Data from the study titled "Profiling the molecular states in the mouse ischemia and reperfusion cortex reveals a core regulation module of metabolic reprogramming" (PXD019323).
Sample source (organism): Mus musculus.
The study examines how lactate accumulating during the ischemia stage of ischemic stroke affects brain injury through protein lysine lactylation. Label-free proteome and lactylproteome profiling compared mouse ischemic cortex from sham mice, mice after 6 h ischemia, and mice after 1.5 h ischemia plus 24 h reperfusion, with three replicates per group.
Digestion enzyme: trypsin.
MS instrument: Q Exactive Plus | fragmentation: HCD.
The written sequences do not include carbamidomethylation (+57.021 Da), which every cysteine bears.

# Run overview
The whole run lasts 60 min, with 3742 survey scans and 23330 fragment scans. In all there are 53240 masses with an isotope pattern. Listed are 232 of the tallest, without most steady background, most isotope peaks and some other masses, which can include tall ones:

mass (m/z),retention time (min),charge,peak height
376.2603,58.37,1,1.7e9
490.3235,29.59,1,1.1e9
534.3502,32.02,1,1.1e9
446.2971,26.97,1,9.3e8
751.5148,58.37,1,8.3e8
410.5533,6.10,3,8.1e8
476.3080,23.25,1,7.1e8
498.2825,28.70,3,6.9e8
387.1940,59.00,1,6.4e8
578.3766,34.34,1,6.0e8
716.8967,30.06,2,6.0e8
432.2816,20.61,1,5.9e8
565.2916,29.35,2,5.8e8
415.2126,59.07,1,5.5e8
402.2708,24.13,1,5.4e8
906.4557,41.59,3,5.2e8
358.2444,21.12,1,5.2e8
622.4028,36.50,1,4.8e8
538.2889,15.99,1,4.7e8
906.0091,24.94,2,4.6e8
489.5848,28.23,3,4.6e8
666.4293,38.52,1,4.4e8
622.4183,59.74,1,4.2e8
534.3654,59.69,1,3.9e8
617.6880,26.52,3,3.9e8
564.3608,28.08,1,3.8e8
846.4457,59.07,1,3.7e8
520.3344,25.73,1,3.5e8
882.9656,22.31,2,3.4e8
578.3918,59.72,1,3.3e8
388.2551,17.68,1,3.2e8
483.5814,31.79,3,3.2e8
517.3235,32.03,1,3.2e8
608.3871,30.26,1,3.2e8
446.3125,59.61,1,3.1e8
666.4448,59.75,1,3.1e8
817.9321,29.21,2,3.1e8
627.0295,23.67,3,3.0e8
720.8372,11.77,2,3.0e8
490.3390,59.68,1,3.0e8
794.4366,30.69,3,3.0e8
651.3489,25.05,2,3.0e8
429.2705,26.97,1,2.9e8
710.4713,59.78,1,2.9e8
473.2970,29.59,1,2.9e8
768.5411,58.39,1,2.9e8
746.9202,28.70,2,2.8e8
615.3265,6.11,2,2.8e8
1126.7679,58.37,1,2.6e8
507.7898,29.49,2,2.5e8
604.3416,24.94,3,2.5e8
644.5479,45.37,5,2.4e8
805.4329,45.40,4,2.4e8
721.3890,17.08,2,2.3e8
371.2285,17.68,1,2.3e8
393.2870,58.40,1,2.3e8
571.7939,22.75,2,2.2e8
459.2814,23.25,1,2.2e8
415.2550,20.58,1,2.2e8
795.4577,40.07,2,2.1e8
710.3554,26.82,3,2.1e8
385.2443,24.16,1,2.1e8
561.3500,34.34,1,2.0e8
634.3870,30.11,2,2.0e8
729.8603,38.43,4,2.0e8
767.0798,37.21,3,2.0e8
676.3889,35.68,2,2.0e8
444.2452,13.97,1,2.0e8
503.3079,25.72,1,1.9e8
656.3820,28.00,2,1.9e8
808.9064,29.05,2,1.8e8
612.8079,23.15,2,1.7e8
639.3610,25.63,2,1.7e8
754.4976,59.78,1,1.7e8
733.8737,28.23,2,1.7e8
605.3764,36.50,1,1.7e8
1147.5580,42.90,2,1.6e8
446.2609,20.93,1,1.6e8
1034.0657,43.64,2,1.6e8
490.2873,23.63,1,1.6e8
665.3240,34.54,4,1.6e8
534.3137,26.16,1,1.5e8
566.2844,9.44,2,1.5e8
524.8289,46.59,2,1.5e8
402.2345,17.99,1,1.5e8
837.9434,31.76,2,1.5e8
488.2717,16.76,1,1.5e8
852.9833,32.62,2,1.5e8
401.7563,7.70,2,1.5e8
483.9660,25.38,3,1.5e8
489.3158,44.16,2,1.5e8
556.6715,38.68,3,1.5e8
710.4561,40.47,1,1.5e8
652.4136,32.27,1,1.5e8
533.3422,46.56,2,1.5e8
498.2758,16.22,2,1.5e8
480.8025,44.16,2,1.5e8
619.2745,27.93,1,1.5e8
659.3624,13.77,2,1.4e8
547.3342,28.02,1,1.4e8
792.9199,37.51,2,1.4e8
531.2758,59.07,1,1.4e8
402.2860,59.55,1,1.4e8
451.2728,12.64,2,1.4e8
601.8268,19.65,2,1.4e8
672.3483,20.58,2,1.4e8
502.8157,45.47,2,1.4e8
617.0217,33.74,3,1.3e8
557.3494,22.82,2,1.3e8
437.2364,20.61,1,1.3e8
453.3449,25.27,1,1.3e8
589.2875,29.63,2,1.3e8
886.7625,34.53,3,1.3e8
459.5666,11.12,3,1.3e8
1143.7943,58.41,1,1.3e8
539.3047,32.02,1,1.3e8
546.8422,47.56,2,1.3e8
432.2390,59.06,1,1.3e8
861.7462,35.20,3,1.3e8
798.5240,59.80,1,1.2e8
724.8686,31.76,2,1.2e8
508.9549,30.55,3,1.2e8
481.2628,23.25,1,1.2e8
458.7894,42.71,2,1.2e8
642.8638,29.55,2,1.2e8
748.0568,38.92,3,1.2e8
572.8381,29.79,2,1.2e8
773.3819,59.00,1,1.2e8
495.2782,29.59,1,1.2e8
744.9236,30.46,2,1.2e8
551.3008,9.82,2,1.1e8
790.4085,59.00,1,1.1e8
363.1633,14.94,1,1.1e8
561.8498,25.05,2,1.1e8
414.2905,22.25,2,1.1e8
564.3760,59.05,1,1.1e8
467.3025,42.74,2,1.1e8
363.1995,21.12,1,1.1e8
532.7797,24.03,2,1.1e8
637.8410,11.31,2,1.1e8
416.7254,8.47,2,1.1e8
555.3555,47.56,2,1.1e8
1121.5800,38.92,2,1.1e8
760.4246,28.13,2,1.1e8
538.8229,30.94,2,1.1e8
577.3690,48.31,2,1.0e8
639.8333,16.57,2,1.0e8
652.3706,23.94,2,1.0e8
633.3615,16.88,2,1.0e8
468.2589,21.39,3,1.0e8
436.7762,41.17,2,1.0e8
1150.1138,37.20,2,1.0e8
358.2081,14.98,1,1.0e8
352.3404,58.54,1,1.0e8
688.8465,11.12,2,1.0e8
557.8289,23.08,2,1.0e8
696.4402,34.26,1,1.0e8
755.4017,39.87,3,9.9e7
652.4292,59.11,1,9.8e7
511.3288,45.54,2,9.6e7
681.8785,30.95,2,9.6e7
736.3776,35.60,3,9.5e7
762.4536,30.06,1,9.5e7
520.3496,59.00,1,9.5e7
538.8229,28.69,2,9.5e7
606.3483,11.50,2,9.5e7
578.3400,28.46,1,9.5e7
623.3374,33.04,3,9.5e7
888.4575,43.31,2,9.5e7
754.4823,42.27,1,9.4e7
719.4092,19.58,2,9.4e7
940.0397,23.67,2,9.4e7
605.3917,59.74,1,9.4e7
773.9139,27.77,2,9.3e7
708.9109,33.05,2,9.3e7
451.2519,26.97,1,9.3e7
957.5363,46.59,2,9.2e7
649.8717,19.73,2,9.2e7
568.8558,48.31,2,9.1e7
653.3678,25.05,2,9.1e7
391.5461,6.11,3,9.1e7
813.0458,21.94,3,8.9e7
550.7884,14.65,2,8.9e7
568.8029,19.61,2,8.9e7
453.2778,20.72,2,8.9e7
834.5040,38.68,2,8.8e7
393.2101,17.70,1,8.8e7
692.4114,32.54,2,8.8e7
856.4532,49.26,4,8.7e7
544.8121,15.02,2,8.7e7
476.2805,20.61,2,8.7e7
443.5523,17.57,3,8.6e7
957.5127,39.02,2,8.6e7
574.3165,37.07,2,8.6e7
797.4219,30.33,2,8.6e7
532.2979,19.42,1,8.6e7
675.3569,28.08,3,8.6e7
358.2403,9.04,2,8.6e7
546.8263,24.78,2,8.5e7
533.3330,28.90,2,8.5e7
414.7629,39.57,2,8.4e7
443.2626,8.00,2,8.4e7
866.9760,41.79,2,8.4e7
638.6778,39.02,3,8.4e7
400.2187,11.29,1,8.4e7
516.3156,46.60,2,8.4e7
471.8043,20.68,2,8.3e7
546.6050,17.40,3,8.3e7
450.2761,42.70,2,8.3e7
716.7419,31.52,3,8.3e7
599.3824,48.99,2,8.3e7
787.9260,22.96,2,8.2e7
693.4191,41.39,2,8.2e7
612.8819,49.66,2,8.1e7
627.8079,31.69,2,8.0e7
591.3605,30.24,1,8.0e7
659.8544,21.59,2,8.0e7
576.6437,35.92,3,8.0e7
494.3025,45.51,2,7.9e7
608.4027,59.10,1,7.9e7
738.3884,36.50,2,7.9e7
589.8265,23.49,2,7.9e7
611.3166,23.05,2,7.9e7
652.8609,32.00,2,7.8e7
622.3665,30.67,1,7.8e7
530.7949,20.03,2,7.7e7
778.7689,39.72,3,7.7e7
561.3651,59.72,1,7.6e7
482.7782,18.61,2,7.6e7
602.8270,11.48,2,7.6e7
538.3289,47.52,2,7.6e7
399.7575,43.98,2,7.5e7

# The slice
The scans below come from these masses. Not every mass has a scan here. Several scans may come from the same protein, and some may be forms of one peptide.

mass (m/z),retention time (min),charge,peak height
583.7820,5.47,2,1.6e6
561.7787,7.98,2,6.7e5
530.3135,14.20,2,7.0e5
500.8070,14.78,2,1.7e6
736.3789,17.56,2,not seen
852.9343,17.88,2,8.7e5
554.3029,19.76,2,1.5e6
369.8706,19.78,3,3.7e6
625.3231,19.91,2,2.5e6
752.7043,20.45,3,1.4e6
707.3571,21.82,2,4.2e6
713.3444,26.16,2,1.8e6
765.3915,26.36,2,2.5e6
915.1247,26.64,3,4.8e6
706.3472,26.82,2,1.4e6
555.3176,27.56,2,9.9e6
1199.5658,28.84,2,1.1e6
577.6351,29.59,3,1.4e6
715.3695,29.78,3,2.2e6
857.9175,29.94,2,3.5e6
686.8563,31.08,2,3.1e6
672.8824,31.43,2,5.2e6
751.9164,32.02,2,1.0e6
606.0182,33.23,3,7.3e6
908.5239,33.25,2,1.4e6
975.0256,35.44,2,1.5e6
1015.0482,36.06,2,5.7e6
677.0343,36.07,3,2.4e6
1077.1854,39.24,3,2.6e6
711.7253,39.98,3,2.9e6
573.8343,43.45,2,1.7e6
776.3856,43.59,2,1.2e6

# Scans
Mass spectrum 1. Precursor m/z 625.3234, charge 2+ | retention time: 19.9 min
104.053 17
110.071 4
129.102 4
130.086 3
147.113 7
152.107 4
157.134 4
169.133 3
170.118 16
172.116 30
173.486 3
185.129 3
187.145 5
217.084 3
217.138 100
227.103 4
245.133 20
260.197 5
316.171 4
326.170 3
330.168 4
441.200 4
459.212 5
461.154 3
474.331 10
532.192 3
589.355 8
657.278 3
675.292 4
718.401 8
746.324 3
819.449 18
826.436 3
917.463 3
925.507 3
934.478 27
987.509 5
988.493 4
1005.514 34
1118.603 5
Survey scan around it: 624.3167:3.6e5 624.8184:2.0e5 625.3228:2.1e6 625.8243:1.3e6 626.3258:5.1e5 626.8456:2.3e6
Potential peptides:
  MLADTEDK[hydroxyisobutyryl]LK 90%
From: CAP-Gly domain-containing linker protein 1 (Clip1, Q922J3)
Peaks accounted for: {"147.113": "y1", "260.197": "y2", "474.331": "y3", "589.355": "y4", "718.401": "y5", "819.449": "y6", "934.478": "y7", "1005.514": "y8", "1118.603": "y9", "245.133": "b2", "316.171": "b3", "129.102": "y1-H2O", "130.086": "y1-NH3", "987.509": "y8-H2O", "988.493": "y8-NH3", "217.138": "a2", "157.134": "int. LA-CO", "185.129": "int. LA", "217.084": "int. DT", "330.168": "int. DK[hydroxyisobutyryl]", "441.200": "int. EDK[hydroxyisobutyryl]-H2O", "459.212": "int. EDK[hydroxyisobutyryl]", "461.154": "int. DTED", "104.053": "imm. M"}

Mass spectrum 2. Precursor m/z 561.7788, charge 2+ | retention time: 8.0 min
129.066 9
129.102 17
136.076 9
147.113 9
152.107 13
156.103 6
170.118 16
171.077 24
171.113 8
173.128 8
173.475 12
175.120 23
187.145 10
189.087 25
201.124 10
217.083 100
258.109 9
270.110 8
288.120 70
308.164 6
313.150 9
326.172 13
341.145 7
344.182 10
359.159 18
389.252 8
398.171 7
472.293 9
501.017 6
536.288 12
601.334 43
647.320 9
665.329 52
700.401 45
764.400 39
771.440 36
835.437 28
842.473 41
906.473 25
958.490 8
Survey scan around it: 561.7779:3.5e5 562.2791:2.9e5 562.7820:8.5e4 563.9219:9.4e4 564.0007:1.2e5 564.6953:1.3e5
Potential peptides:
  TDAAVEM[Oxidation]K[hydroxyisobutyryl]R 90%
From: Drebrin (Dbn1, Q9QXS6)
Peaks accounted for: {"175.120": "y1", "389.252": "y2", "536.288": "y3", "665.329": "y4", "764.400": "y5", "835.437": "y6", "906.473": "y7", "217.083": "b2", "288.120": "b3", "359.159": "b4", "472.293": "y3-CH4SO", "601.334": "y4-CH4SO", "647.320": "y4-H2O", "700.401": "y5-CH4SO", "771.440": "y6-CH4SO", "842.473": "y7-CH4SO", "270.110": "b3-H2O", "341.145": "b4-H2O", "189.087": "a2", "171.113": "int. AV", "258.109": "int. DAA"}

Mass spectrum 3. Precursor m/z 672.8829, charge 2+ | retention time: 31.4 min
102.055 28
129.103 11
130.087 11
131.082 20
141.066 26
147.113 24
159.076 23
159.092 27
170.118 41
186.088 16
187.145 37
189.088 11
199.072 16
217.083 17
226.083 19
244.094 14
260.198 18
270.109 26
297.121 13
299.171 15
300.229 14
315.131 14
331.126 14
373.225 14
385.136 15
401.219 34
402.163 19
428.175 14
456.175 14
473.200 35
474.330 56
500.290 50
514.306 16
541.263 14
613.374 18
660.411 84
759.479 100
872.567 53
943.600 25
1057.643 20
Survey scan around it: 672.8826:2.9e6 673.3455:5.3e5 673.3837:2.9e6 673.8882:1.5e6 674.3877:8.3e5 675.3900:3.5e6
Potential peptides:
  ASENAIVWK[hydroxyisobutyryl]IK 90%
From: AP-2 complex subunit mu (Ap2m1, P84091)
Peaks accounted for: {"147.113": "y1", "260.198": "y2", "474.330": "y3", "660.411": "y4", "759.479": "y5", "872.567": "y6", "943.600": "y7", "1057.643": "y8", "159.076": "b2", "402.163": "b4", "473.200": "b5", "129.103": "y1-H2O", "130.087": "y1-NH3", "141.066": "b2-H2O", "270.109": "b3-H2O", "385.136": "b4-NH3", "456.175": "b5-NH3", "131.082": "a2", "186.088": "int. NA", "189.088": "int. SE-CO", "199.072": "int. SE-H2O", "217.083": "int. SE", "226.083": "int. EN-H2O", "244.094": "int. EN", "297.121": "int. ENA-H2O", "299.171": "int. NAI", "315.131": "int. ENA", "331.126": "int. SEN", "373.225": "int. WK[hydroxyisobutyryl]-CO", "401.219": "int. WK[hydroxyisobutyryl]", "500.290": "int. VWK[hydroxyisobutyryl]", "514.306": "int. WK[hydroxyisobutyryl]I", "613.374": "int. IVWK[hydroxyisobutyryl]", "102.055": "imm. E", "159.092": "imm. W"}

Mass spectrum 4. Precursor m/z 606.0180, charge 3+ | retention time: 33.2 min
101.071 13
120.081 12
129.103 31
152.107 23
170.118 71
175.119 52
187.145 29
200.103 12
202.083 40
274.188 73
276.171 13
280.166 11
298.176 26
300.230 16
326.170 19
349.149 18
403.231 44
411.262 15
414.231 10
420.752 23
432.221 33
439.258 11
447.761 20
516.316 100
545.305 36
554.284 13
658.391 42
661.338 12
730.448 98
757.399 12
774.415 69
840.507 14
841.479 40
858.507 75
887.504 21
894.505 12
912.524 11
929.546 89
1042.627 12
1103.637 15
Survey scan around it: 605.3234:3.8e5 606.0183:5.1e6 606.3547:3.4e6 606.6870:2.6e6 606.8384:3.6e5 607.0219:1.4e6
Potential peptides:
  SNFKPSLLAQK[hydroxyisobutyryl]IEVR 90%
From: AP-2 complex subunit mu (Ap2m1, P84091)
Peaks accounted for: {"175.119": "y1", "274.188": "y2", "403.231": "y3", "516.316": "y4", "730.448": "y5", "858.507": "y6", "929.546": "y7", "1042.627": "y8", "202.083": "b2", "349.149": "b3", "661.338": "b6", "774.415": "b7", "887.504": "b8", "841.479": "y6-NH3", "420.752": "y6-H2O++", "912.524": "y7-NH3", "200.103": "int. AQ", "276.171": "int. FK", "280.166": "int. PSL-H2O", "298.176": "int. PSL", "411.262": "int. PSLL", "101.071": "imm. Q", "120.081": "imm. F"}

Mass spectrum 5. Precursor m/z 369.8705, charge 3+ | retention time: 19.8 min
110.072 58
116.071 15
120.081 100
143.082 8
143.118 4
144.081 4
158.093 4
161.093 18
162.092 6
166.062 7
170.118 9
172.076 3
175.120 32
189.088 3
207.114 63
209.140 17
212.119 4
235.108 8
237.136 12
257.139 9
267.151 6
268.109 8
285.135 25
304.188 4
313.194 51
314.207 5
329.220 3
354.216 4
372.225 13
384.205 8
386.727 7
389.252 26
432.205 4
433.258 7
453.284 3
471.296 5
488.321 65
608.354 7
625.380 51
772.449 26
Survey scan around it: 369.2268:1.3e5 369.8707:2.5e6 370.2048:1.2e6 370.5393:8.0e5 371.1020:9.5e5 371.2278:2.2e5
Potential peptides:
  TSFFHVK[hydroxyisobutyryl]R 90%
From: AP-2 complex subunit mu (Ap2m1, P84091)
Peaks accounted for: {"175.120": "y1", "389.252": "y2", "488.321": "y3", "625.380": "y4", "313.194": "y4++", "772.449": "y5", "386.727": "y5++", "189.088": "b2", "158.093": "y1-NH3", "372.225": "y2-NH3", "471.296": "y3-NH3", "608.354": "y4-NH3", "161.093": "a2", "207.114": "int. SF-CO", "209.140": "int. HV-CO", "235.108": "int. SF", "237.136": "int. HV", "257.139": "int. FH-CO", "285.135": "int. FH", "314.207": "int. VK[hydroxyisobutyryl]", "384.205": "int. FHV", "432.205": "int. FFH", "110.072": "imm. H", "120.081": "imm. F"}

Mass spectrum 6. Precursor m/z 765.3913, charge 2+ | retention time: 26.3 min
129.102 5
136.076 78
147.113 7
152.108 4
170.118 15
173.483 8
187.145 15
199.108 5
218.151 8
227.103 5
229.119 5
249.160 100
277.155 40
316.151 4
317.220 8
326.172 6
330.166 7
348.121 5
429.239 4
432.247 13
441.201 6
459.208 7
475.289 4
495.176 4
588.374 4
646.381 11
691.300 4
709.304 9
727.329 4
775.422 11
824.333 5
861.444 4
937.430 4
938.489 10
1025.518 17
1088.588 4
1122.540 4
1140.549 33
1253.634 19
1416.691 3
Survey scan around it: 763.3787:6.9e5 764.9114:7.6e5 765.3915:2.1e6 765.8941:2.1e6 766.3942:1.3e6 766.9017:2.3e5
Potential peptides:
  LYIDSYEK[hydroxyisobutyryl]DVAK 90%
From: Phosphoglucomutase-1 (Pgm1, Q9D0F9)
Peaks accounted for: {"147.113": "y1", "218.151": "y2", "317.220": "y3", "432.247": "y4", "646.381": "y5", "775.422": "y6", "938.489": "y7", "1025.518": "y8", "1140.549": "y9", "1253.634": "y10", "1416.691": "y11", "277.155": "b2", "129.102": "y1-H2O", "1122.540": "y9-H2O", "249.160": "a2", "229.119": "int. ID", "316.151": "int. IDS", "330.166": "int. K[hydroxyisobutyryl]D", "429.239": "int. K[hydroxyisobutyryl]DV", "441.201": "int. EK[hydroxyisobutyryl]D-H2O", "459.208": "int. EK[hydroxyisobutyryl]D", "495.176": "int. DSYE", "136.076": "imm. Y"}

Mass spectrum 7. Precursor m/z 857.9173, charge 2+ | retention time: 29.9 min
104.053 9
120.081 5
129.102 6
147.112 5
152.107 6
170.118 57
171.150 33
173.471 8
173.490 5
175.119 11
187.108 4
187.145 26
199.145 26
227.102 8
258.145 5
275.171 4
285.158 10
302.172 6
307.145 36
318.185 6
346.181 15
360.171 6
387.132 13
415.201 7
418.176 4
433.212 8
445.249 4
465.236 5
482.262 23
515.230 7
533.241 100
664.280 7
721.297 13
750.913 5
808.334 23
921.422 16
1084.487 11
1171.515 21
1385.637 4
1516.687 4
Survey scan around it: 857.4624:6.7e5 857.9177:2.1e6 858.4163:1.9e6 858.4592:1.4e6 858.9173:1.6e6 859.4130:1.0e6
Potential peptides:
  VVMK[hydroxyisobutyryl]SYLSGMPECK 90%
From: AP-2 complex subunit mu (Ap2m1, P84091)
Peaks accounted for: {"147.112": "y1", "307.145": "y2", "533.241": "y4", "664.280": "y5", "721.297": "y6", "808.334": "y7", "921.422": "y8", "1084.487": "y9", "1171.515": "y10", "1385.637": "y11", "1516.687": "y12", "199.145": "b2", "129.102": "y1-H2O", "418.176": "y3-H2O", "515.230": "y4-H2O", "445.249": "b7-H2O++", "171.150": "a2", "227.102": "int. PE", "258.145": "int. LSG", "302.172": "int. K[hydroxyisobutyryl]S", "318.185": "int. MK[hydroxyisobutyryl]-CO", "346.181": "int. MK[hydroxyisobutyryl]", "387.132": "int. PEC", "415.201": "int. MK[hydroxyisobutyryl]S-H2O", "433.212": "int. MK[hydroxyisobutyryl]S", "465.236": "int. K[hydroxyisobutyryl]SY", "104.053": "imm. M"}

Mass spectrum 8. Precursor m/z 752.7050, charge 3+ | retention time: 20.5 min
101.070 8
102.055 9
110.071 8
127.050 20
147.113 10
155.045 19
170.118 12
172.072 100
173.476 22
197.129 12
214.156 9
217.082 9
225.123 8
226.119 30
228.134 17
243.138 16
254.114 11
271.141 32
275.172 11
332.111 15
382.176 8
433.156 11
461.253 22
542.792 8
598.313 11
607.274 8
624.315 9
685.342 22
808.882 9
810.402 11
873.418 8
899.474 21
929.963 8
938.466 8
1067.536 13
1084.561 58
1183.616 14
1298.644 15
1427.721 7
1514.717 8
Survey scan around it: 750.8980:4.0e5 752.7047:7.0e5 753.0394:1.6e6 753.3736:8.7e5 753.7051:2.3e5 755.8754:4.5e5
Potential peptides:
  GNVQLETSEDVGQK[hydroxyisobutyryl]SHWQK 90%
From: Inositol-trisphosphate 3-kinase A (Itpka, Q8R071)
Peaks accounted for: {"147.113": "y1", "275.172": "y2", "461.253": "y3", "598.313": "y4", "685.342": "y5", "899.474": "y6", "1084.561": "y8", "1183.616": "y9", "1298.644": "y10", "1514.717": "y12", "172.072": "b2", "271.141": "b3", "1067.536": "y8-NH3", "155.045": "b2-NH3", "254.114": "b3-NH3", "382.176": "b4-NH3", "217.082": "int. SE", "228.134": "int. VQ", "332.111": "int. SED", "433.156": "int. TSED", "101.070": "imm. Q", "102.055": "imm. E", "110.071": "imm. H"}

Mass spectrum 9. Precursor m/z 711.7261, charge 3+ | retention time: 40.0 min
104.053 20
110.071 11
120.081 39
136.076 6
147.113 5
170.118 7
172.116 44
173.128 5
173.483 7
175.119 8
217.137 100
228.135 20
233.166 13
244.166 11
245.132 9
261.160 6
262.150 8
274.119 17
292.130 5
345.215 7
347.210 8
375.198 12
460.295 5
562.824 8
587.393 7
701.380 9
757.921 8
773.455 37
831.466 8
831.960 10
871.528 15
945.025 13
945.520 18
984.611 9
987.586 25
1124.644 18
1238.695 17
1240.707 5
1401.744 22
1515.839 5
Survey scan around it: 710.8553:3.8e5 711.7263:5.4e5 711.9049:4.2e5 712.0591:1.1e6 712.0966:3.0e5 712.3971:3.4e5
Potential peptides:
  MIGGLFIYNHK[hydroxyisobutyryl]GEVLISR 90%
From: AP-2 complex subunit mu (Ap2m1, P84091)
Peaks accounted for: {"175.119": "y1", "262.150": "y2", "587.393": "y5", "773.455": "y7", "987.586": "y8", "1124.644": "y9", "562.824": "y9++", "1238.695": "y10", "1401.744": "y11", "701.380": "y11++", "757.921": "y12++", "831.466": "y13++", "945.025": "y16++", "245.132": "b2", "217.137": "a2", "228.135": "int. IGG", "233.166": "int. LF-CO", "261.160": "int. LF", "104.053": "imm. M", "110.071": "imm. H", "120.081": "imm. F", "136.076": "imm. Y", "831.960": "y13++ iso1", "945.520": "y16++ iso1"}

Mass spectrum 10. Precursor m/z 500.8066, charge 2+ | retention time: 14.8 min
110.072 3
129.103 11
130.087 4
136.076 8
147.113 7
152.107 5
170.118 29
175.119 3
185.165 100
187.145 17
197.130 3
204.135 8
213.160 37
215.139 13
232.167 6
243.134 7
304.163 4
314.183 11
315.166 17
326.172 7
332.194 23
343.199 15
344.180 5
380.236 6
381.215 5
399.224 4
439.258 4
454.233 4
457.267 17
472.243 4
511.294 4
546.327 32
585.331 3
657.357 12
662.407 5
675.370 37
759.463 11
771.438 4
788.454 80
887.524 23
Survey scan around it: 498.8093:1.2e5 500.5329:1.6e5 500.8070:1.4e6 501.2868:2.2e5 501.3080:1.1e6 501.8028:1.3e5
Potential peptides:
  IVIEK[hydroxyisobutyryl]QGK 90%
From: AP-2 complex subunit mu (Ap2m1, P84091)
Peaks accounted for: {"147.113": "y1", "204.135": "y2", "332.194": "y3", "546.327": "y4", "675.370": "y5", "788.454": "y6", "887.524": "y7", "213.160": "b2", "129.103": "y1-H2O", "130.087": "y1-NH3", "314.183": "y3-H2O", "315.166": "y3-NH3", "657.357": "y5-H2O", "185.165": "a2", "215.139": "int. IE-CO", "243.134": "int. IE", "326.172": "int. EK[hydroxyisobutyryl]-H2O", "343.199": "int. K[hydroxyisobutyryl]Q", "344.180": "int. EK[hydroxyisobutyryl]", "439.258": "int. IEK[hydroxyisobutyryl]-H2O", "454.233": "int. EK[hydroxyisobutyryl]Q-H2O", "457.267": "int. IEK[hydroxyisobutyryl]", "472.243": "int. EK[hydroxyisobutyryl]Q", "585.331": "int. IEK[hydroxyisobutyryl]Q"}

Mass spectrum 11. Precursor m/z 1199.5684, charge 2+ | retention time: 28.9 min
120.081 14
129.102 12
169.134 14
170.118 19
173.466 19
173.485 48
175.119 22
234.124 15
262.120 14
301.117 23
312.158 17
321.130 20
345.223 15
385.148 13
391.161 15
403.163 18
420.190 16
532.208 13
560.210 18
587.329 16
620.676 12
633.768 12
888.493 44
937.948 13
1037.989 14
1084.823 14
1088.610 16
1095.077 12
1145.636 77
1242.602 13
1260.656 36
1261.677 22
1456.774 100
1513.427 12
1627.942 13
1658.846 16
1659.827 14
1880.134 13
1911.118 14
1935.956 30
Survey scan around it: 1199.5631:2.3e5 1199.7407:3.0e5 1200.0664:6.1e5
Potential peptides:
  ADNFEYSDPVDGSISK[hydroxyisobutyryl]NQGLR 90%
From: Phosphoglucomutase-1 (Pgm1, Q9D0F9)
Peaks accounted for: {"175.119": "y1", "345.223": "y3", "587.329": "y5", "888.493": "y7", "1088.610": "y9", "1145.636": "y10", "1260.656": "y11", "1456.774": "y13", "1658.846": "y15", "301.117": "b3", "234.124": "int. NF-CO", "262.120": "int. NF", "312.158": "int. DPV", "391.161": "int. NFE", "120.081": "imm. F"}

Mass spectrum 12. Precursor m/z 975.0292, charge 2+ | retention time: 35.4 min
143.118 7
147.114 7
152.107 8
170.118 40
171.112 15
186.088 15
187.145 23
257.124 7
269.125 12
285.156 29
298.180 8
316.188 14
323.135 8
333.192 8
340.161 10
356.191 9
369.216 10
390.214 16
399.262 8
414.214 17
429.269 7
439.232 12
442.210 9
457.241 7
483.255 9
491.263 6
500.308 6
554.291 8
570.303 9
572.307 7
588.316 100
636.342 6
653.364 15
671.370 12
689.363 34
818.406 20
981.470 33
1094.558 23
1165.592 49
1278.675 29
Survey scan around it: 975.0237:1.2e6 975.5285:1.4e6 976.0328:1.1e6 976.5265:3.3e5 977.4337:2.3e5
Potential peptides:
  VANATK[hydroxyisobutyryl]IALYETPTGWK 90%
From: Phosphoglucomutase-1 (Pgm1, Q9D0F9)
Peaks accounted for: {"147.114": "y1", "333.192": "y2", "390.214": "y3", "491.263": "y4", "588.316": "y5", "689.363": "y6", "818.406": "y7", "981.470": "y8", "1094.558": "y9", "1165.592": "y10", "1278.675": "y11", "171.112": "b2", "285.156": "b3", "356.191": "b4", "457.241": "b5", "671.370": "b6", "570.303": "y5-H2O", "439.232": "b5-H2O", "653.364": "b6-H2O", "143.118": "a2", "186.088": "int. AN", "257.124": "int. ANA", "316.188": "int. TK[hydroxyisobutyryl]", "399.262": "int. K[hydroxyisobutyryl]IA", "429.269": "int. TK[hydroxyisobutyryl]I", "442.210": "int. PTGW", "500.308": "int. ATK[hydroxyisobutyryl]I"}

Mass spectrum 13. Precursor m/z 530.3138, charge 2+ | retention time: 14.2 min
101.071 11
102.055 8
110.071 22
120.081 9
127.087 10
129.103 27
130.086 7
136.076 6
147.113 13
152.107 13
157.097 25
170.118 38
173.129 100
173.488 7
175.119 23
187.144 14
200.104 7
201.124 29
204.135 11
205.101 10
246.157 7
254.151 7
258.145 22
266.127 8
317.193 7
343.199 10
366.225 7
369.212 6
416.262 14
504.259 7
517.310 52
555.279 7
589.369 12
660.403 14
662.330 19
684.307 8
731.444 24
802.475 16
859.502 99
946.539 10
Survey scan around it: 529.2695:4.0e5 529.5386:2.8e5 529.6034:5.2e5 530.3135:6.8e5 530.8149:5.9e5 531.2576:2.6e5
Potential peptides:
  SLGAK[hydroxyisobutyryl]TVAAR 90%
From: Serine dehydratase-like (Sdsl, Q8R238)
Peaks accounted for: {"175.119": "y1", "246.157": "y2", "317.193": "y3", "416.262": "y4", "517.310": "y5", "731.444": "y6", "366.225": "y6++", "802.475": "y7", "859.502": "y8", "201.124": "b2", "258.145": "b3", "173.129": "a2", "343.199": "int. GAK[hydroxyisobutyryl]"}

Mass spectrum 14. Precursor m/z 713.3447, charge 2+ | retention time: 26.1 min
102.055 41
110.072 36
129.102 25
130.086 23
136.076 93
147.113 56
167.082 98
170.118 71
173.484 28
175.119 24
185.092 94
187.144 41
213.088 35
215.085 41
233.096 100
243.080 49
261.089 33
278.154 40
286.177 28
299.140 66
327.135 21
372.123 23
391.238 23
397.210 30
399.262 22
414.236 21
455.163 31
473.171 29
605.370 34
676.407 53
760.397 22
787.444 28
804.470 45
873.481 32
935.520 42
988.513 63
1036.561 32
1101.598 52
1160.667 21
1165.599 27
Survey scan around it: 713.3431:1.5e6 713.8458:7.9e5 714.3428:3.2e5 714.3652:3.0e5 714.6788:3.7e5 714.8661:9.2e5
Potential peptides:
  EMETMQAK[hydroxyisobutyryl]LMK 90%
From: CAP-Gly domain-containing linker protein 1 (Clip1, Q922J3)
Peaks accounted for: {"147.113": "y1", "278.154": "y2", "391.238": "y3", "605.370": "y4", "676.407": "y5", "804.470": "y6", "1036.561": "y8", "1165.599": "y9", "261.089": "b2", "129.102": "y1-H2O", "130.086": "y1-NH3", "787.444": "y6-NH3", "243.080": "b2-H2O", "372.123": "b3-H2O", "473.171": "b4-H2O", "102.055": "a1", "233.096": "a2", "286.177": "int. AK[hydroxyisobutyryl]", "399.262": "int. AK[hydroxyisobutyryl]L", "414.236": "int. QAK[hydroxyisobutyryl]"}

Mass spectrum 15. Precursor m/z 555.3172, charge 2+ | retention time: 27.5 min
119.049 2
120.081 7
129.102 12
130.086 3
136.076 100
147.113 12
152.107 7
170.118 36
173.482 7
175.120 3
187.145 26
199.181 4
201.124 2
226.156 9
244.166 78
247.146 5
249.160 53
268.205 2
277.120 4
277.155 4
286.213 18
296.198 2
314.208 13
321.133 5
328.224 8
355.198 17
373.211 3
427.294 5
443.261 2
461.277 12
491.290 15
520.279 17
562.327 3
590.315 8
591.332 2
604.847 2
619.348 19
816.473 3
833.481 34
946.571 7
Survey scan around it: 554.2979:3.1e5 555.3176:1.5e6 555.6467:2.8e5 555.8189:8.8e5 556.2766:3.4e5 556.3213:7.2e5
Potential peptides:
  YLK[hydroxyisobutyryl]VFEPK 90%
From: AP-2 complex subunit mu (Ap2m1, P84091)
Peaks accounted for: {"147.113": "y1", "244.166": "y2", "373.211": "y3", "520.279": "y4", "619.348": "y5", "833.481": "y6", "946.571": "y7", "277.155": "b2", "491.290": "b3", "129.102": "y1-H2O", "130.086": "y1-NH3", "226.156": "y2-H2O", "355.198": "y3-H2O", "249.160": "a2", "247.146": "int. VF", "277.120": "int. FE", "286.213": "int. K[hydroxyisobutyryl]V-CO", "314.208": "int. K[hydroxyisobutyryl]V", "328.224": "int. LK[hydroxyisobutyryl]", "427.294": "int. LK[hydroxyisobutyryl]V", "461.277": "int. K[hydroxyisobutyryl]VF", "120.081": "imm. F", "136.076": "imm. Y"}

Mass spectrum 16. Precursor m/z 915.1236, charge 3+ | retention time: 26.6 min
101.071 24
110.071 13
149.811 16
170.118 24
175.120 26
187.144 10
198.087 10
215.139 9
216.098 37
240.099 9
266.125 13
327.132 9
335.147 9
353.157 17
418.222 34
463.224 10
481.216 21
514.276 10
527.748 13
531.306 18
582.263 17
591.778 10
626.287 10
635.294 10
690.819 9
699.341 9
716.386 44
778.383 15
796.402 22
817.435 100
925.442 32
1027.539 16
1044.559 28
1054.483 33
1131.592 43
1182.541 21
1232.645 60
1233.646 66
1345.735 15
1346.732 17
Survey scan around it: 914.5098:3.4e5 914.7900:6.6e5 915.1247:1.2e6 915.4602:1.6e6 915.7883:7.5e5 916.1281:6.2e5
Potential peptides:
  SQHQTK[hydroxyisobutyryl]EEQSQITSQVTGQIGWR at M+1 90%
From: AP-2 complex subunit mu (Ap2m1, P84091)
Peaks accounted for: {"175.120": "y1", "418.222": "y3", "531.306": "y4", "716.386": "y6", "817.435": "y7", "1044.559": "y9", "1131.592": "y10", "1232.645": "y11", "1345.735": "y12", "216.098": "b2", "353.157": "b3", "481.216": "b4", "582.263": "b5", "796.402": "b6", "925.442": "b7", "463.224": "b7++", "1054.483": "b8", "527.748": "b8++", "1182.541": "b9", "591.778": "b9++", "635.294": "b10++", "514.276": "y4-NH3", "1027.539": "y9-NH3", "198.087": "b2-H2O", "335.147": "b3-H2O", "778.383": "b6-H2O", "626.287": "b10-H2O++", "187.144": "int. IT-CO", "215.139": "int. IT", "266.125": "int. QH", "101.071": "imm. Q", "110.071": "imm. H", "1233.646": "y11 iso1", "1346.732": "y12 iso1"}

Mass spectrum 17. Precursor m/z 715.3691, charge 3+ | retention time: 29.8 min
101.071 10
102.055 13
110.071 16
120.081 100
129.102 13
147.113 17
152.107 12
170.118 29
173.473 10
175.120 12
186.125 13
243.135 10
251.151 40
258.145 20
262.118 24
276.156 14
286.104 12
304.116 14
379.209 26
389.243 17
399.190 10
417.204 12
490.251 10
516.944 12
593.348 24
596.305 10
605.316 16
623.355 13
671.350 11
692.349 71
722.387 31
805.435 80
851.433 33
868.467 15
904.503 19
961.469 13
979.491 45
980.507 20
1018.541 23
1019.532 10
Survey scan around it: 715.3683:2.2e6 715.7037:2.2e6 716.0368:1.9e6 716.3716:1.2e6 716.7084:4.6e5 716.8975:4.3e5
Potential peptides:
  LHQK[hydroxyisobutyryl]EEQFNVLSSELEK 90%
From: CAP-Gly domain-containing linker protein 1 (Clip1, Q922J3)
Peaks accounted for: {"147.113": "y1", "276.156": "y2", "389.243": "y3", "605.316": "y5", "692.349": "y6", "805.435": "y7", "904.503": "y8", "1018.541": "y9", "251.151": "b2", "379.209": "b3", "593.348": "b4", "722.387": "b5", "851.433": "b6", "979.491": "b7", "490.251": "b7++", "129.102": "y1-H2O", "258.145": "y2-H2O", "961.469": "b7-H2O", "243.135": "int. EL", "262.118": "int. FN", "286.104": "int. SSE-H2O", "304.116": "int. SSE", "101.071": "imm. Q", "102.055": "imm. E", "110.071": "imm. H", "120.081": "imm. F"}

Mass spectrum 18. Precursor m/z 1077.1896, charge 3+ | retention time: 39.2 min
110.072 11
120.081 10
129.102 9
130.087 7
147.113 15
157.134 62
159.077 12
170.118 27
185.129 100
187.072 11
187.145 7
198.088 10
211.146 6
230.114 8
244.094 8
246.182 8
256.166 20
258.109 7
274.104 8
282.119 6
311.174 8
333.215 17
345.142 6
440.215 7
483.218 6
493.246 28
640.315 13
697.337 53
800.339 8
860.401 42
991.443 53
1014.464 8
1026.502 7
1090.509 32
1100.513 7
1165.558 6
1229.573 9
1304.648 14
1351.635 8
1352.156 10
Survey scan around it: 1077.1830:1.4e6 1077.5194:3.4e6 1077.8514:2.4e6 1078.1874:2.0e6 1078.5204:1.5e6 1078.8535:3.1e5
Potential peptides:
  LAASGEGGLQELSGHFENQK[hydroxyisobutyryl]VMYGFCSVK 40%
From: Drebrin (Dbn1, Q9QXS6), if the peptide is right
Peaks accounted for: {"147.113": "y1", "246.182": "y2", "333.215": "y3", "493.246": "y4", "640.315": "y5", "697.337": "y6", "860.401": "y7", "991.443": "y8", "1090.509": "y9", "1304.648": "y10", "185.129": "b2", "256.166": "b3", "129.102": "y1-H2O", "130.087": "y1-NH3", "1100.513": "y18-NH3++", "157.134": "a2", "159.077": "int. AS", "187.072": "int. GE", "230.114": "int. AAS", "244.094": "int. EN", "258.109": "int. QE", "274.104": "int. SGE", "282.119": "int. SGH", "345.142": "int. ASGE", "110.072": "imm. H", "120.081": "imm. F"}

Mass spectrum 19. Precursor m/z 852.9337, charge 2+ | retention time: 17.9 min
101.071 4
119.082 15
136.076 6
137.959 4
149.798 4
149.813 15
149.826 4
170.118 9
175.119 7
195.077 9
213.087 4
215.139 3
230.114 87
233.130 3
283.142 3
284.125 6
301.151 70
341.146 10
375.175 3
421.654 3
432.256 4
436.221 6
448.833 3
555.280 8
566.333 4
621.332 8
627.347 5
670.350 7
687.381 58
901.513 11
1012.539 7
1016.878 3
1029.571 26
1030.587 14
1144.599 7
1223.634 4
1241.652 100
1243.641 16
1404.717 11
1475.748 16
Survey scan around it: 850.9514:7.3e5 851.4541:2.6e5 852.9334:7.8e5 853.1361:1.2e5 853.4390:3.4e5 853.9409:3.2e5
Potential peptides:
  TQAYPDQK[hydroxyisobutyryl]PGTSGLR 90%
From: Phosphoglucomutase-1 (Pgm1, Q9D0F9)
Peaks accounted for: {"175.119": "y1", "432.256": "y4", "687.381": "y7", "901.513": "y8", "1029.571": "y9", "1144.599": "y10", "1241.652": "y11", "621.332": "y11++", "1404.717": "y12", "1475.748": "y13", "230.114": "b2", "301.151": "b3", "670.350": "y7-NH3", "1012.539": "y9-NH3", "1223.634": "y11-H2O", "213.087": "b2-NH3", "283.142": "b3-H2O", "284.125": "b3-NH3", "341.146": "int. PDQ", "555.280": "int. PDQK[hydroxyisobutyryl]", "101.071": "imm. Q", "136.076": "imm. Y"}

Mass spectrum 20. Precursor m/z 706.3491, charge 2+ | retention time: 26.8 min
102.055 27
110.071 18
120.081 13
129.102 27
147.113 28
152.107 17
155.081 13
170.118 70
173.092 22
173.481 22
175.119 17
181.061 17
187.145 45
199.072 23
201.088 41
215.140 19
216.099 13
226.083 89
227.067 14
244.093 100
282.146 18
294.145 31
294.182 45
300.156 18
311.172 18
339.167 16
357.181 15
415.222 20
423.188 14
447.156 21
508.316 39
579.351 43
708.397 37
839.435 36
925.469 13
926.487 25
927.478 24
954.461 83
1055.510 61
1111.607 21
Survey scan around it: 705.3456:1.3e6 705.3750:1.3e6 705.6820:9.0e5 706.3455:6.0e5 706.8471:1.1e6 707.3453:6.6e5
Potential peptides:
  ENLTDMEAK[hydroxyisobutyryl]FK 90%
From: CAP-Gly domain-containing linker protein 1 (Clip1, Q922J3)
Peaks accounted for: {"147.113": "y1", "294.182": "y2", "508.316": "y3", "579.351": "y4", "708.397": "y5", "839.435": "y6", "954.461": "y7", "1055.510": "y8", "244.093": "b2", "357.181": "b3", "129.102": "y1-H2O", "226.083": "b2-H2O", "227.067": "b2-NH3", "339.167": "b3-H2O", "102.055": "a1", "216.099": "a2", "173.092": "int. EA-CO", "187.145": "int. LT-CO", "201.088": "int. EA", "215.140": "int. LT", "415.222": "int. EAK[hydroxyisobutyryl]", "447.156": "int. DMEA", "120.081": "imm. F"}

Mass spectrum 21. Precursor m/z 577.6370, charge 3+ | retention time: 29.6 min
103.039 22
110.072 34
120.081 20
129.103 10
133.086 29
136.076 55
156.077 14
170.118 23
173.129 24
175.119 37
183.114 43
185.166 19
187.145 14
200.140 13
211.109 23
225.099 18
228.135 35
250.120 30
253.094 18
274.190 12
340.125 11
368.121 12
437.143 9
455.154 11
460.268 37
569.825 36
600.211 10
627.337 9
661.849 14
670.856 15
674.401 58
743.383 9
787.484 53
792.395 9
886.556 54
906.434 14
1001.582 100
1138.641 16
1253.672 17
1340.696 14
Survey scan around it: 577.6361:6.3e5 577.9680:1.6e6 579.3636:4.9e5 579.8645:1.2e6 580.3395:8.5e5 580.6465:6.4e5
Potential peptides:
  LNYSDHDVIK[hydroxyisobutyryl]WVR 90%
From: AP-2 complex subunit mu (Ap2m1, P84091)
Peaks accounted for: {"175.119": "y1", "274.190": "y2", "460.268": "y3", "674.401": "y4", "787.484": "y5", "886.556": "y6", "1001.582": "y7", "1138.641": "y8", "569.825": "y8++", "1253.672": "y9", "627.337": "y9++", "1340.696": "y10", "670.856": "y10++", "228.135": "b2", "661.849": "y10-H2O++", "743.383": "y11-H2O++", "211.109": "b2-NH3", "200.140": "a2", "225.099": "int. DH-CO", "253.094": "int. DH", "340.125": "int. SDH", "368.121": "int. DHD", "455.154": "int. SDHD", "110.072": "imm. H", "136.076": "imm. Y"}

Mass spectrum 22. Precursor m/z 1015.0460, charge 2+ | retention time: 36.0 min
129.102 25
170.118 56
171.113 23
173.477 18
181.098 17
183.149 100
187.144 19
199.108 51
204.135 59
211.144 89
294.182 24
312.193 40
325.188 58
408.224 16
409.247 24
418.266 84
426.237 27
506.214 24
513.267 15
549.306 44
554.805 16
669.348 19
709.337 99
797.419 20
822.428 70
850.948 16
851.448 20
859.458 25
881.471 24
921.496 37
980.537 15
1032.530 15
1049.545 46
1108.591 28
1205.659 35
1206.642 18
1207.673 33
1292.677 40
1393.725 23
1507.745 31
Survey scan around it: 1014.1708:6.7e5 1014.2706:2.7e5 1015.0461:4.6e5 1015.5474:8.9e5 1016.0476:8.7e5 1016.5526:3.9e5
Potential peptides:
  IPTPLNTSGVQVICMK[hydroxyisobutyryl]GK 90%
From: AP-2 complex subunit mu (Ap2m1, P84091)
Peaks accounted for: {"204.135": "y2", "418.266": "y3", "549.306": "y4", "709.337": "y5", "822.428": "y6", "921.496": "y7", "1049.545": "y8", "1205.659": "y10", "1292.677": "y11", "1393.725": "y12", "1507.745": "y13", "859.458": "y15++", "211.144": "b2", "312.193": "b3", "409.247": "b4", "881.471": "b9", "980.537": "b10", "1108.591": "b11", "1207.673": "b12", "129.102": "y1-H2O", "1032.530": "y8-NH3", "850.948": "y15-NH3++", "294.182": "b3-H2O", "183.149": "a2", "171.113": "int. PT-CO", "181.098": "int. PT-H2O", "199.108": "int. PT", "325.188": "int. PLN", "426.237": "int. TPLN", "506.214": "int. CMK[hydroxyisobutyryl]", "513.267": "int. PLNTS", "851.448": "y15-NH3++ iso1"}

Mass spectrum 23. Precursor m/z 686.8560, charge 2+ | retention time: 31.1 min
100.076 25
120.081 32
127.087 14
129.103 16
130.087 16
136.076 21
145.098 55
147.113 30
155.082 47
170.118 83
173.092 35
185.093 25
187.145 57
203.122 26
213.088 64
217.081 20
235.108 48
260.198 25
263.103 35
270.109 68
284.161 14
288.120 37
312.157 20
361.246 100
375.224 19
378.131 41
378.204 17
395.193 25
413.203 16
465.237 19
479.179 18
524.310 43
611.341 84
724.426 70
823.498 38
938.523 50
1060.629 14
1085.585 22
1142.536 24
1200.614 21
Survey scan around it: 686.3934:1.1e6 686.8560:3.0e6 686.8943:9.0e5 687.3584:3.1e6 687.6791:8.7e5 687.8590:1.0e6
Potential peptides:
  ATDFDVLSYK[hydroxyisobutyryl]K 90%
From: Phosphatidylinositol-3-phosphatase SAC1 (Sacm1l, Q9EP69)
Peaks accounted for: {"147.113": "y1", "361.246": "y2", "524.310": "y3", "611.341": "y4", "724.426": "y5", "823.498": "y6", "938.523": "y7", "1085.585": "y8", "1200.614": "y9", "173.092": "b2", "288.120": "b3", "129.103": "y1-H2O", "130.087": "y1-NH3", "155.082": "b2-H2O", "270.109": "b3-H2O", "145.098": "a2", "217.081": "int. TD", "235.108": "int. DF-CO", "263.103": "int. DF", "378.131": "int. DFD", "378.204": "int. YK[hydroxyisobutyryl]", "465.237": "int. SYK[hydroxyisobutyryl]", "479.179": "int. TDFD", "120.081": "imm. F", "136.076": "imm. Y"}

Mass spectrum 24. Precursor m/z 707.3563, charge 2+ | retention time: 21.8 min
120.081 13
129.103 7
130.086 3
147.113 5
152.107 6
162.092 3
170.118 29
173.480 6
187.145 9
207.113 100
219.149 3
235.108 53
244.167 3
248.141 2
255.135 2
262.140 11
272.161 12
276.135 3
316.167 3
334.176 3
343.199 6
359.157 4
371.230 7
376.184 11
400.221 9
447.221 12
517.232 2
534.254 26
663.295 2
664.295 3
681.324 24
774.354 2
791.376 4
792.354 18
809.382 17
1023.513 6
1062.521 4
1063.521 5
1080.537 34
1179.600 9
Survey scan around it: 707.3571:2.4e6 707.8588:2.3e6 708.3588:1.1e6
Potential peptides:
  SFVGK[hydroxyisobutyryl]QFSANDK 90%
From: Phosphoglucomutase-1 (Pgm1, Q9D0F9)
Peaks accounted for: {"147.113": "y1", "262.140": "y2", "376.184": "y3", "447.221": "y4", "534.254": "y5", "681.324": "y6", "809.382": "y7", "1023.513": "y8", "1080.537": "y9", "1179.600": "y10", "235.108": "b2", "334.176": "b3", "129.103": "y1-H2O", "130.086": "y1-NH3", "359.157": "y3-NH3", "517.232": "y5-NH3", "664.295": "y6-NH3", "791.376": "y7-H2O", "792.354": "y7-NH3", "1062.521": "y9-H2O", "316.167": "b3-H2O", "207.113": "a2", "244.167": "int. GK[hydroxyisobutyryl]-CO", "248.141": "int. QF-CO", "272.161": "int. GK[hydroxyisobutyryl]", "276.135": "int. QF", "343.199": "int. K[hydroxyisobutyryl]Q", "371.230": "int. VGK[hydroxyisobutyryl]", "400.221": "int. GK[hydroxyisobutyryl]Q", "120.081": "imm. F", "1063.521": "y9-H2O iso1"}

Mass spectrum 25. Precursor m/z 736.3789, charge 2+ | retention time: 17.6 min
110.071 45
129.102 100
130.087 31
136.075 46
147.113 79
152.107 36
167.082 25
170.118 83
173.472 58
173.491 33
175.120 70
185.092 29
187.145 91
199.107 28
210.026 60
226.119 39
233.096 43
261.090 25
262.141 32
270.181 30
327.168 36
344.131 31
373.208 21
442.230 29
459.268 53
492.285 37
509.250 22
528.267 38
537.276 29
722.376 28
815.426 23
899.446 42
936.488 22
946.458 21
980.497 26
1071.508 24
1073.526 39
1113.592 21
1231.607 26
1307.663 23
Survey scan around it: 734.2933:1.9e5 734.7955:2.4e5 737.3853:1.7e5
Potential peptides:
  GVLEHTEK[hydroxyisobutyryl]MVDK 85%
From: Synaptosomal-associated protein 29 (Snap29, Q9ERB0)
Peaks accounted for: {"147.113": "y1", "262.141": "y2", "936.488": "y7", "1073.526": "y8", "537.276": "y8++", "270.181": "b3", "980.497": "b8", "130.087": "y1-NH3", "528.267": "y8-H2O++", "129.102": "a2", "110.071": "imm. H"}

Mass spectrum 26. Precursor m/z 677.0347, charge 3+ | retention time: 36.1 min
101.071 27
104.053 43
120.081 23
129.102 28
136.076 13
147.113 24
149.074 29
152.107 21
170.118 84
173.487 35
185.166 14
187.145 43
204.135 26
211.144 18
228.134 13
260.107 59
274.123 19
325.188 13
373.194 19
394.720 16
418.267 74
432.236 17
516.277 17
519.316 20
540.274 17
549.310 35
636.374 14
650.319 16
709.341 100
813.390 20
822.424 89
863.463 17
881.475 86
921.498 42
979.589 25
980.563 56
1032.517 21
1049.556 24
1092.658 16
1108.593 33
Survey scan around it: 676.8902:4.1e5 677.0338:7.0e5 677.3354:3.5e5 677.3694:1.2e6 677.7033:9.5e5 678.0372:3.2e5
Same neutral mass as scan 22, at another charge and at about the same time. Recurring here: scan 22's b11, y2, y3, y4, y5, y6, y7 and y8.
Potential peptides:
  IPTPLNTSGVQVICMK[hydroxyisobutyryl]GK 90%
From: AP-2 complex subunit mu (Ap2m1, P84091)
Peaks accounted for: {"147.113": "y1", "204.135": "y2", "418.267": "y3", "549.310": "y4", "709.341": "y5", "822.424": "y6", "921.498": "y7", "1049.556": "y8", "211.144": "b2", "636.374": "b6", "881.475": "b9", "1108.593": "b11", "129.102": "y1-H2O", "1032.517": "y8-NH3", "863.463": "b9-H2O", "228.134": "int. LN", "274.123": "int. IC", "325.188": "int. PLN", "373.194": "int. VIC", "101.071": "imm. Q", "104.053": "imm. M"}

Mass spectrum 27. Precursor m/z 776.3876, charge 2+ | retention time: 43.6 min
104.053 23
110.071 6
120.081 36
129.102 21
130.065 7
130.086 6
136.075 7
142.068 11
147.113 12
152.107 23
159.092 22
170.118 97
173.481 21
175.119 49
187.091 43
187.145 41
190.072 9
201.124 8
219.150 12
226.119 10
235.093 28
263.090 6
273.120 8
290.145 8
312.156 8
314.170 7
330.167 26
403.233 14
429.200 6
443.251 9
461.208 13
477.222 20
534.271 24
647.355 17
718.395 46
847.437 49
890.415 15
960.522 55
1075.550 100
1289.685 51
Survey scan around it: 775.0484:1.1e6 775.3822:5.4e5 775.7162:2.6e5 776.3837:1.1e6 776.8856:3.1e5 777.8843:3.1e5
Potential peptides:
  MMK[hydroxyisobutyryl]DLEALMLDR 90%
From: Phosphoglucomutase-1 (Pgm1, Q9D0F9)
Peaks accounted for: {"175.119": "y1", "290.145": "y2", "403.233": "y3", "534.271": "y4", "647.355": "y5", "718.395": "y6", "847.437": "y7", "960.522": "y8", "1075.550": "y9", "1289.685": "y10", "263.090": "b2", "477.222": "b3", "273.120": "y2-NH3", "235.093": "a2", "314.170": "int. LEA", "330.167": "int. K[hydroxyisobutyryl]D", "429.200": "int. DLEA", "443.251": "int. K[hydroxyisobutyryl]DL", "461.208": "int. MK[hydroxyisobutyryl]D", "104.053": "imm. M"}

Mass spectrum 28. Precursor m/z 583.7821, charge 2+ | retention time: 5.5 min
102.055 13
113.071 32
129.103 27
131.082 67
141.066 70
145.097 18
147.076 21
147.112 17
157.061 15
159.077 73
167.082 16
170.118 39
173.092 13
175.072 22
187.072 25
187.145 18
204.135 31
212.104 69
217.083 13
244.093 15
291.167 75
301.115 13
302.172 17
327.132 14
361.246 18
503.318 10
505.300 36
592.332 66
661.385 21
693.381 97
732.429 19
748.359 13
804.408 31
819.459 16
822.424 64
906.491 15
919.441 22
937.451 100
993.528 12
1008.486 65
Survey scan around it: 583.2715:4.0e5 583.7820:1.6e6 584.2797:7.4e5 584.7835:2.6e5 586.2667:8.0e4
Potential peptides:
  GTADETSK[hydroxyisobutyryl]SGK 90%
From: AP-2 complex subunit mu (Ap2m1, P84091)
Peaks accounted for: {"147.112": "y1", "204.135": "y2", "291.167": "y3", "505.300": "y4", "592.332": "y5", "693.381": "y6", "822.424": "y7", "937.451": "y8", "1008.486": "y9", "159.077": "b2", "129.103": "y1-H2O", "804.408": "y7-H2O", "919.441": "y8-H2O", "141.066": "b2-H2O", "212.104": "b3-H2O", "327.132": "b4-H2O", "131.082": "a2", "145.097": "int. TA-CO", "173.092": "int. TA", "187.072": "int. AD", "302.172": "int. SK[hydroxyisobutyryl]", "102.055": "imm. E"}

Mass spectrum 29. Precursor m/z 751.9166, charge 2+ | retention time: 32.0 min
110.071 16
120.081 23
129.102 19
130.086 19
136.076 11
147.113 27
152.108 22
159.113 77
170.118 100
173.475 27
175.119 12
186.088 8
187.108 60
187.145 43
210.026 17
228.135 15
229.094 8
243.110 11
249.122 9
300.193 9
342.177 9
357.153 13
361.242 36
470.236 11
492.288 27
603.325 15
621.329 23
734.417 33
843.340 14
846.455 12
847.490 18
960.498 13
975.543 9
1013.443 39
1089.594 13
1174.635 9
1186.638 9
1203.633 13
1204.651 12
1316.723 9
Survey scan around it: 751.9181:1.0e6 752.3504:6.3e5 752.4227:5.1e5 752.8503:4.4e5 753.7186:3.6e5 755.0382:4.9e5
Potential peptides:
  SVLNNQLLEMK[hydroxyisobutyryl]K 90%
From: CAP-Gly domain-containing linker protein 1 (Clip1, Q922J3)
Peaks accounted for: {"147.113": "y1", "361.242": "y2", "492.288": "y3", "621.329": "y4", "734.417": "y5", "847.490": "y6", "975.543": "y7", "1089.594": "y8", "1203.633": "y9", "1316.723": "y10", "187.108": "b2", "300.193": "b3", "129.102": "y1-H2O", "130.086": "y1-NH3", "603.325": "y4-H2O", "159.113": "a2", "228.135": "int. LN", "229.094": "int. NN", "243.110": "int. NQ", "342.177": "int. LNN", "357.153": "int. NNQ", "470.236": "int. LNNQ"}

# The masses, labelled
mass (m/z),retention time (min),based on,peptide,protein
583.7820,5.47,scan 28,GTADETSK[hydroxyisobutyryl]SGK,Ap2m1
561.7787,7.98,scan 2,TDAAVEM[Oxidation]K[hydroxyisobutyryl]R,Dbn1
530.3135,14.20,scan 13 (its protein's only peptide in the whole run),SLGAK[hydroxyisobutyryl]TVAAR,Sdsl (rests on one peptide)
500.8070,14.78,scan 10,IVIEK[hydroxyisobutyryl]QGK,Ap2m1
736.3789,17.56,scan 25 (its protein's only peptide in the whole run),GVLEHTEK[hydroxyisobutyryl]MVDK,Snap29 (rests on one peptide)
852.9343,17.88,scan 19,TQAYPDQK[hydroxyisobutyryl]PGTSGLR,Pgm1
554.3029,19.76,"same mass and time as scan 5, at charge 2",TSFFHVK[hydroxyisobutyryl]R,Ap2m1
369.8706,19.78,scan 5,TSFFHVK[hydroxyisobutyryl]R,Ap2m1
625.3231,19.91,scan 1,MLADTEDK[hydroxyisobutyryl]LK,Clip1
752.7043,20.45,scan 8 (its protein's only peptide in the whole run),GNVQLETSEDVGQK[hydroxyisobutyryl]SHWQK,Itpka (rests on one peptide)
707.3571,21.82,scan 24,SFVGK[hydroxyisobutyryl]QFSANDK,Pgm1
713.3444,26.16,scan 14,EMETMQAK[hydroxyisobutyryl]LMK,Clip1
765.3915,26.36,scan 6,LYIDSYEK[hydroxyisobutyryl]DVAK,Pgm1
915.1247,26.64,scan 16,SQHQTK[hydroxyisobutyryl]EEQSQITSQVTGQIGWR at M+1,Ap2m1
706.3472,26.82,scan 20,ENLTDMEAK[hydroxyisobutyryl]FK,Clip1
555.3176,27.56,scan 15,YLK[hydroxyisobutyryl]VFEPK,Ap2m1
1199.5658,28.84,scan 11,ADNFEYSDPVDGSISK[hydroxyisobutyryl]NQGLR,Pgm1
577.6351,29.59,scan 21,LNYSDHDVIK[hydroxyisobutyryl]WVR,Ap2m1
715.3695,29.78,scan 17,LHQK[hydroxyisobutyryl]EEQFNVLSSELEK,Clip1
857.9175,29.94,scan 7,VVMK[hydroxyisobutyryl]SYLSGMPECK,Ap2m1
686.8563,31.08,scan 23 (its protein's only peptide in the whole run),ATDFDVLSYK[hydroxyisobutyryl]K,Sacm1l (rests on one peptide)
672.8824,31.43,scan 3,ASENAIVWK[hydroxyisobutyryl]IK,Ap2m1
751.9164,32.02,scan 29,SVLNNQLLEMK[hydroxyisobutyryl]K,Clip1
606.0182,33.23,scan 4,SNFKPSLLAQK[hydroxyisobutyryl]IEVR,Ap2m1
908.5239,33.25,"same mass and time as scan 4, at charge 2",SNFKPSLLAQK[hydroxyisobutyryl]IEVR,Ap2m1
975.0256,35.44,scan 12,VANATK[hydroxyisobutyryl]IALYETPTGWK,Pgm1
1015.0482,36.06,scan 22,IPTPLNTSGVQVICMK[hydroxyisobutyryl]GK,Ap2m1
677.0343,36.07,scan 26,IPTPLNTSGVQVICMK[hydroxyisobutyryl]GK,Ap2m1
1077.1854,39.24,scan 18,LAASGEGGLQELSGHFENQK[hydroxyisobutyryl]VMYGFCSVK (only a guess),"Dbn1, if the peptide is right"
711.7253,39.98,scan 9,MIGGLFIYNHK[hydroxyisobutyryl]GEVLISR,Ap2m1
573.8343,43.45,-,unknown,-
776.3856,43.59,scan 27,MMK[hydroxyisobutyryl]DLEALMLDR,Pgm1

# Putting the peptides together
- Scans 1, 14, 17, 20 and 29: 5 peptides of CAP-Gly domain-containing linker protein 1 (Clip1, Q922J3). These scans cover residues 644-654, 834-850, 853-863, 1003-1012 and 1157-1168 of its 1391 residues.
- Scans 3, 4, 5, 7, 9, 10, 15, 16, 21, 22, 26 and 28: 11 peptides of AP-2 complex subunit mu (Ap2m1, P84091). These scans cover residues 1-18, 53-60, 140-162, 200-213, 220-238, 309-341, 346-356 and 403-423 of its 435 residues.
- Scans 6, 11, 12, 19, 24 and 27: 6 peptides of Phosphoglucomutase-1 (Pgm1, Q9D0F9). These scans cover residues 9-23, 344-360, 441-464, 471-491 and 516-527 of its 562 residues.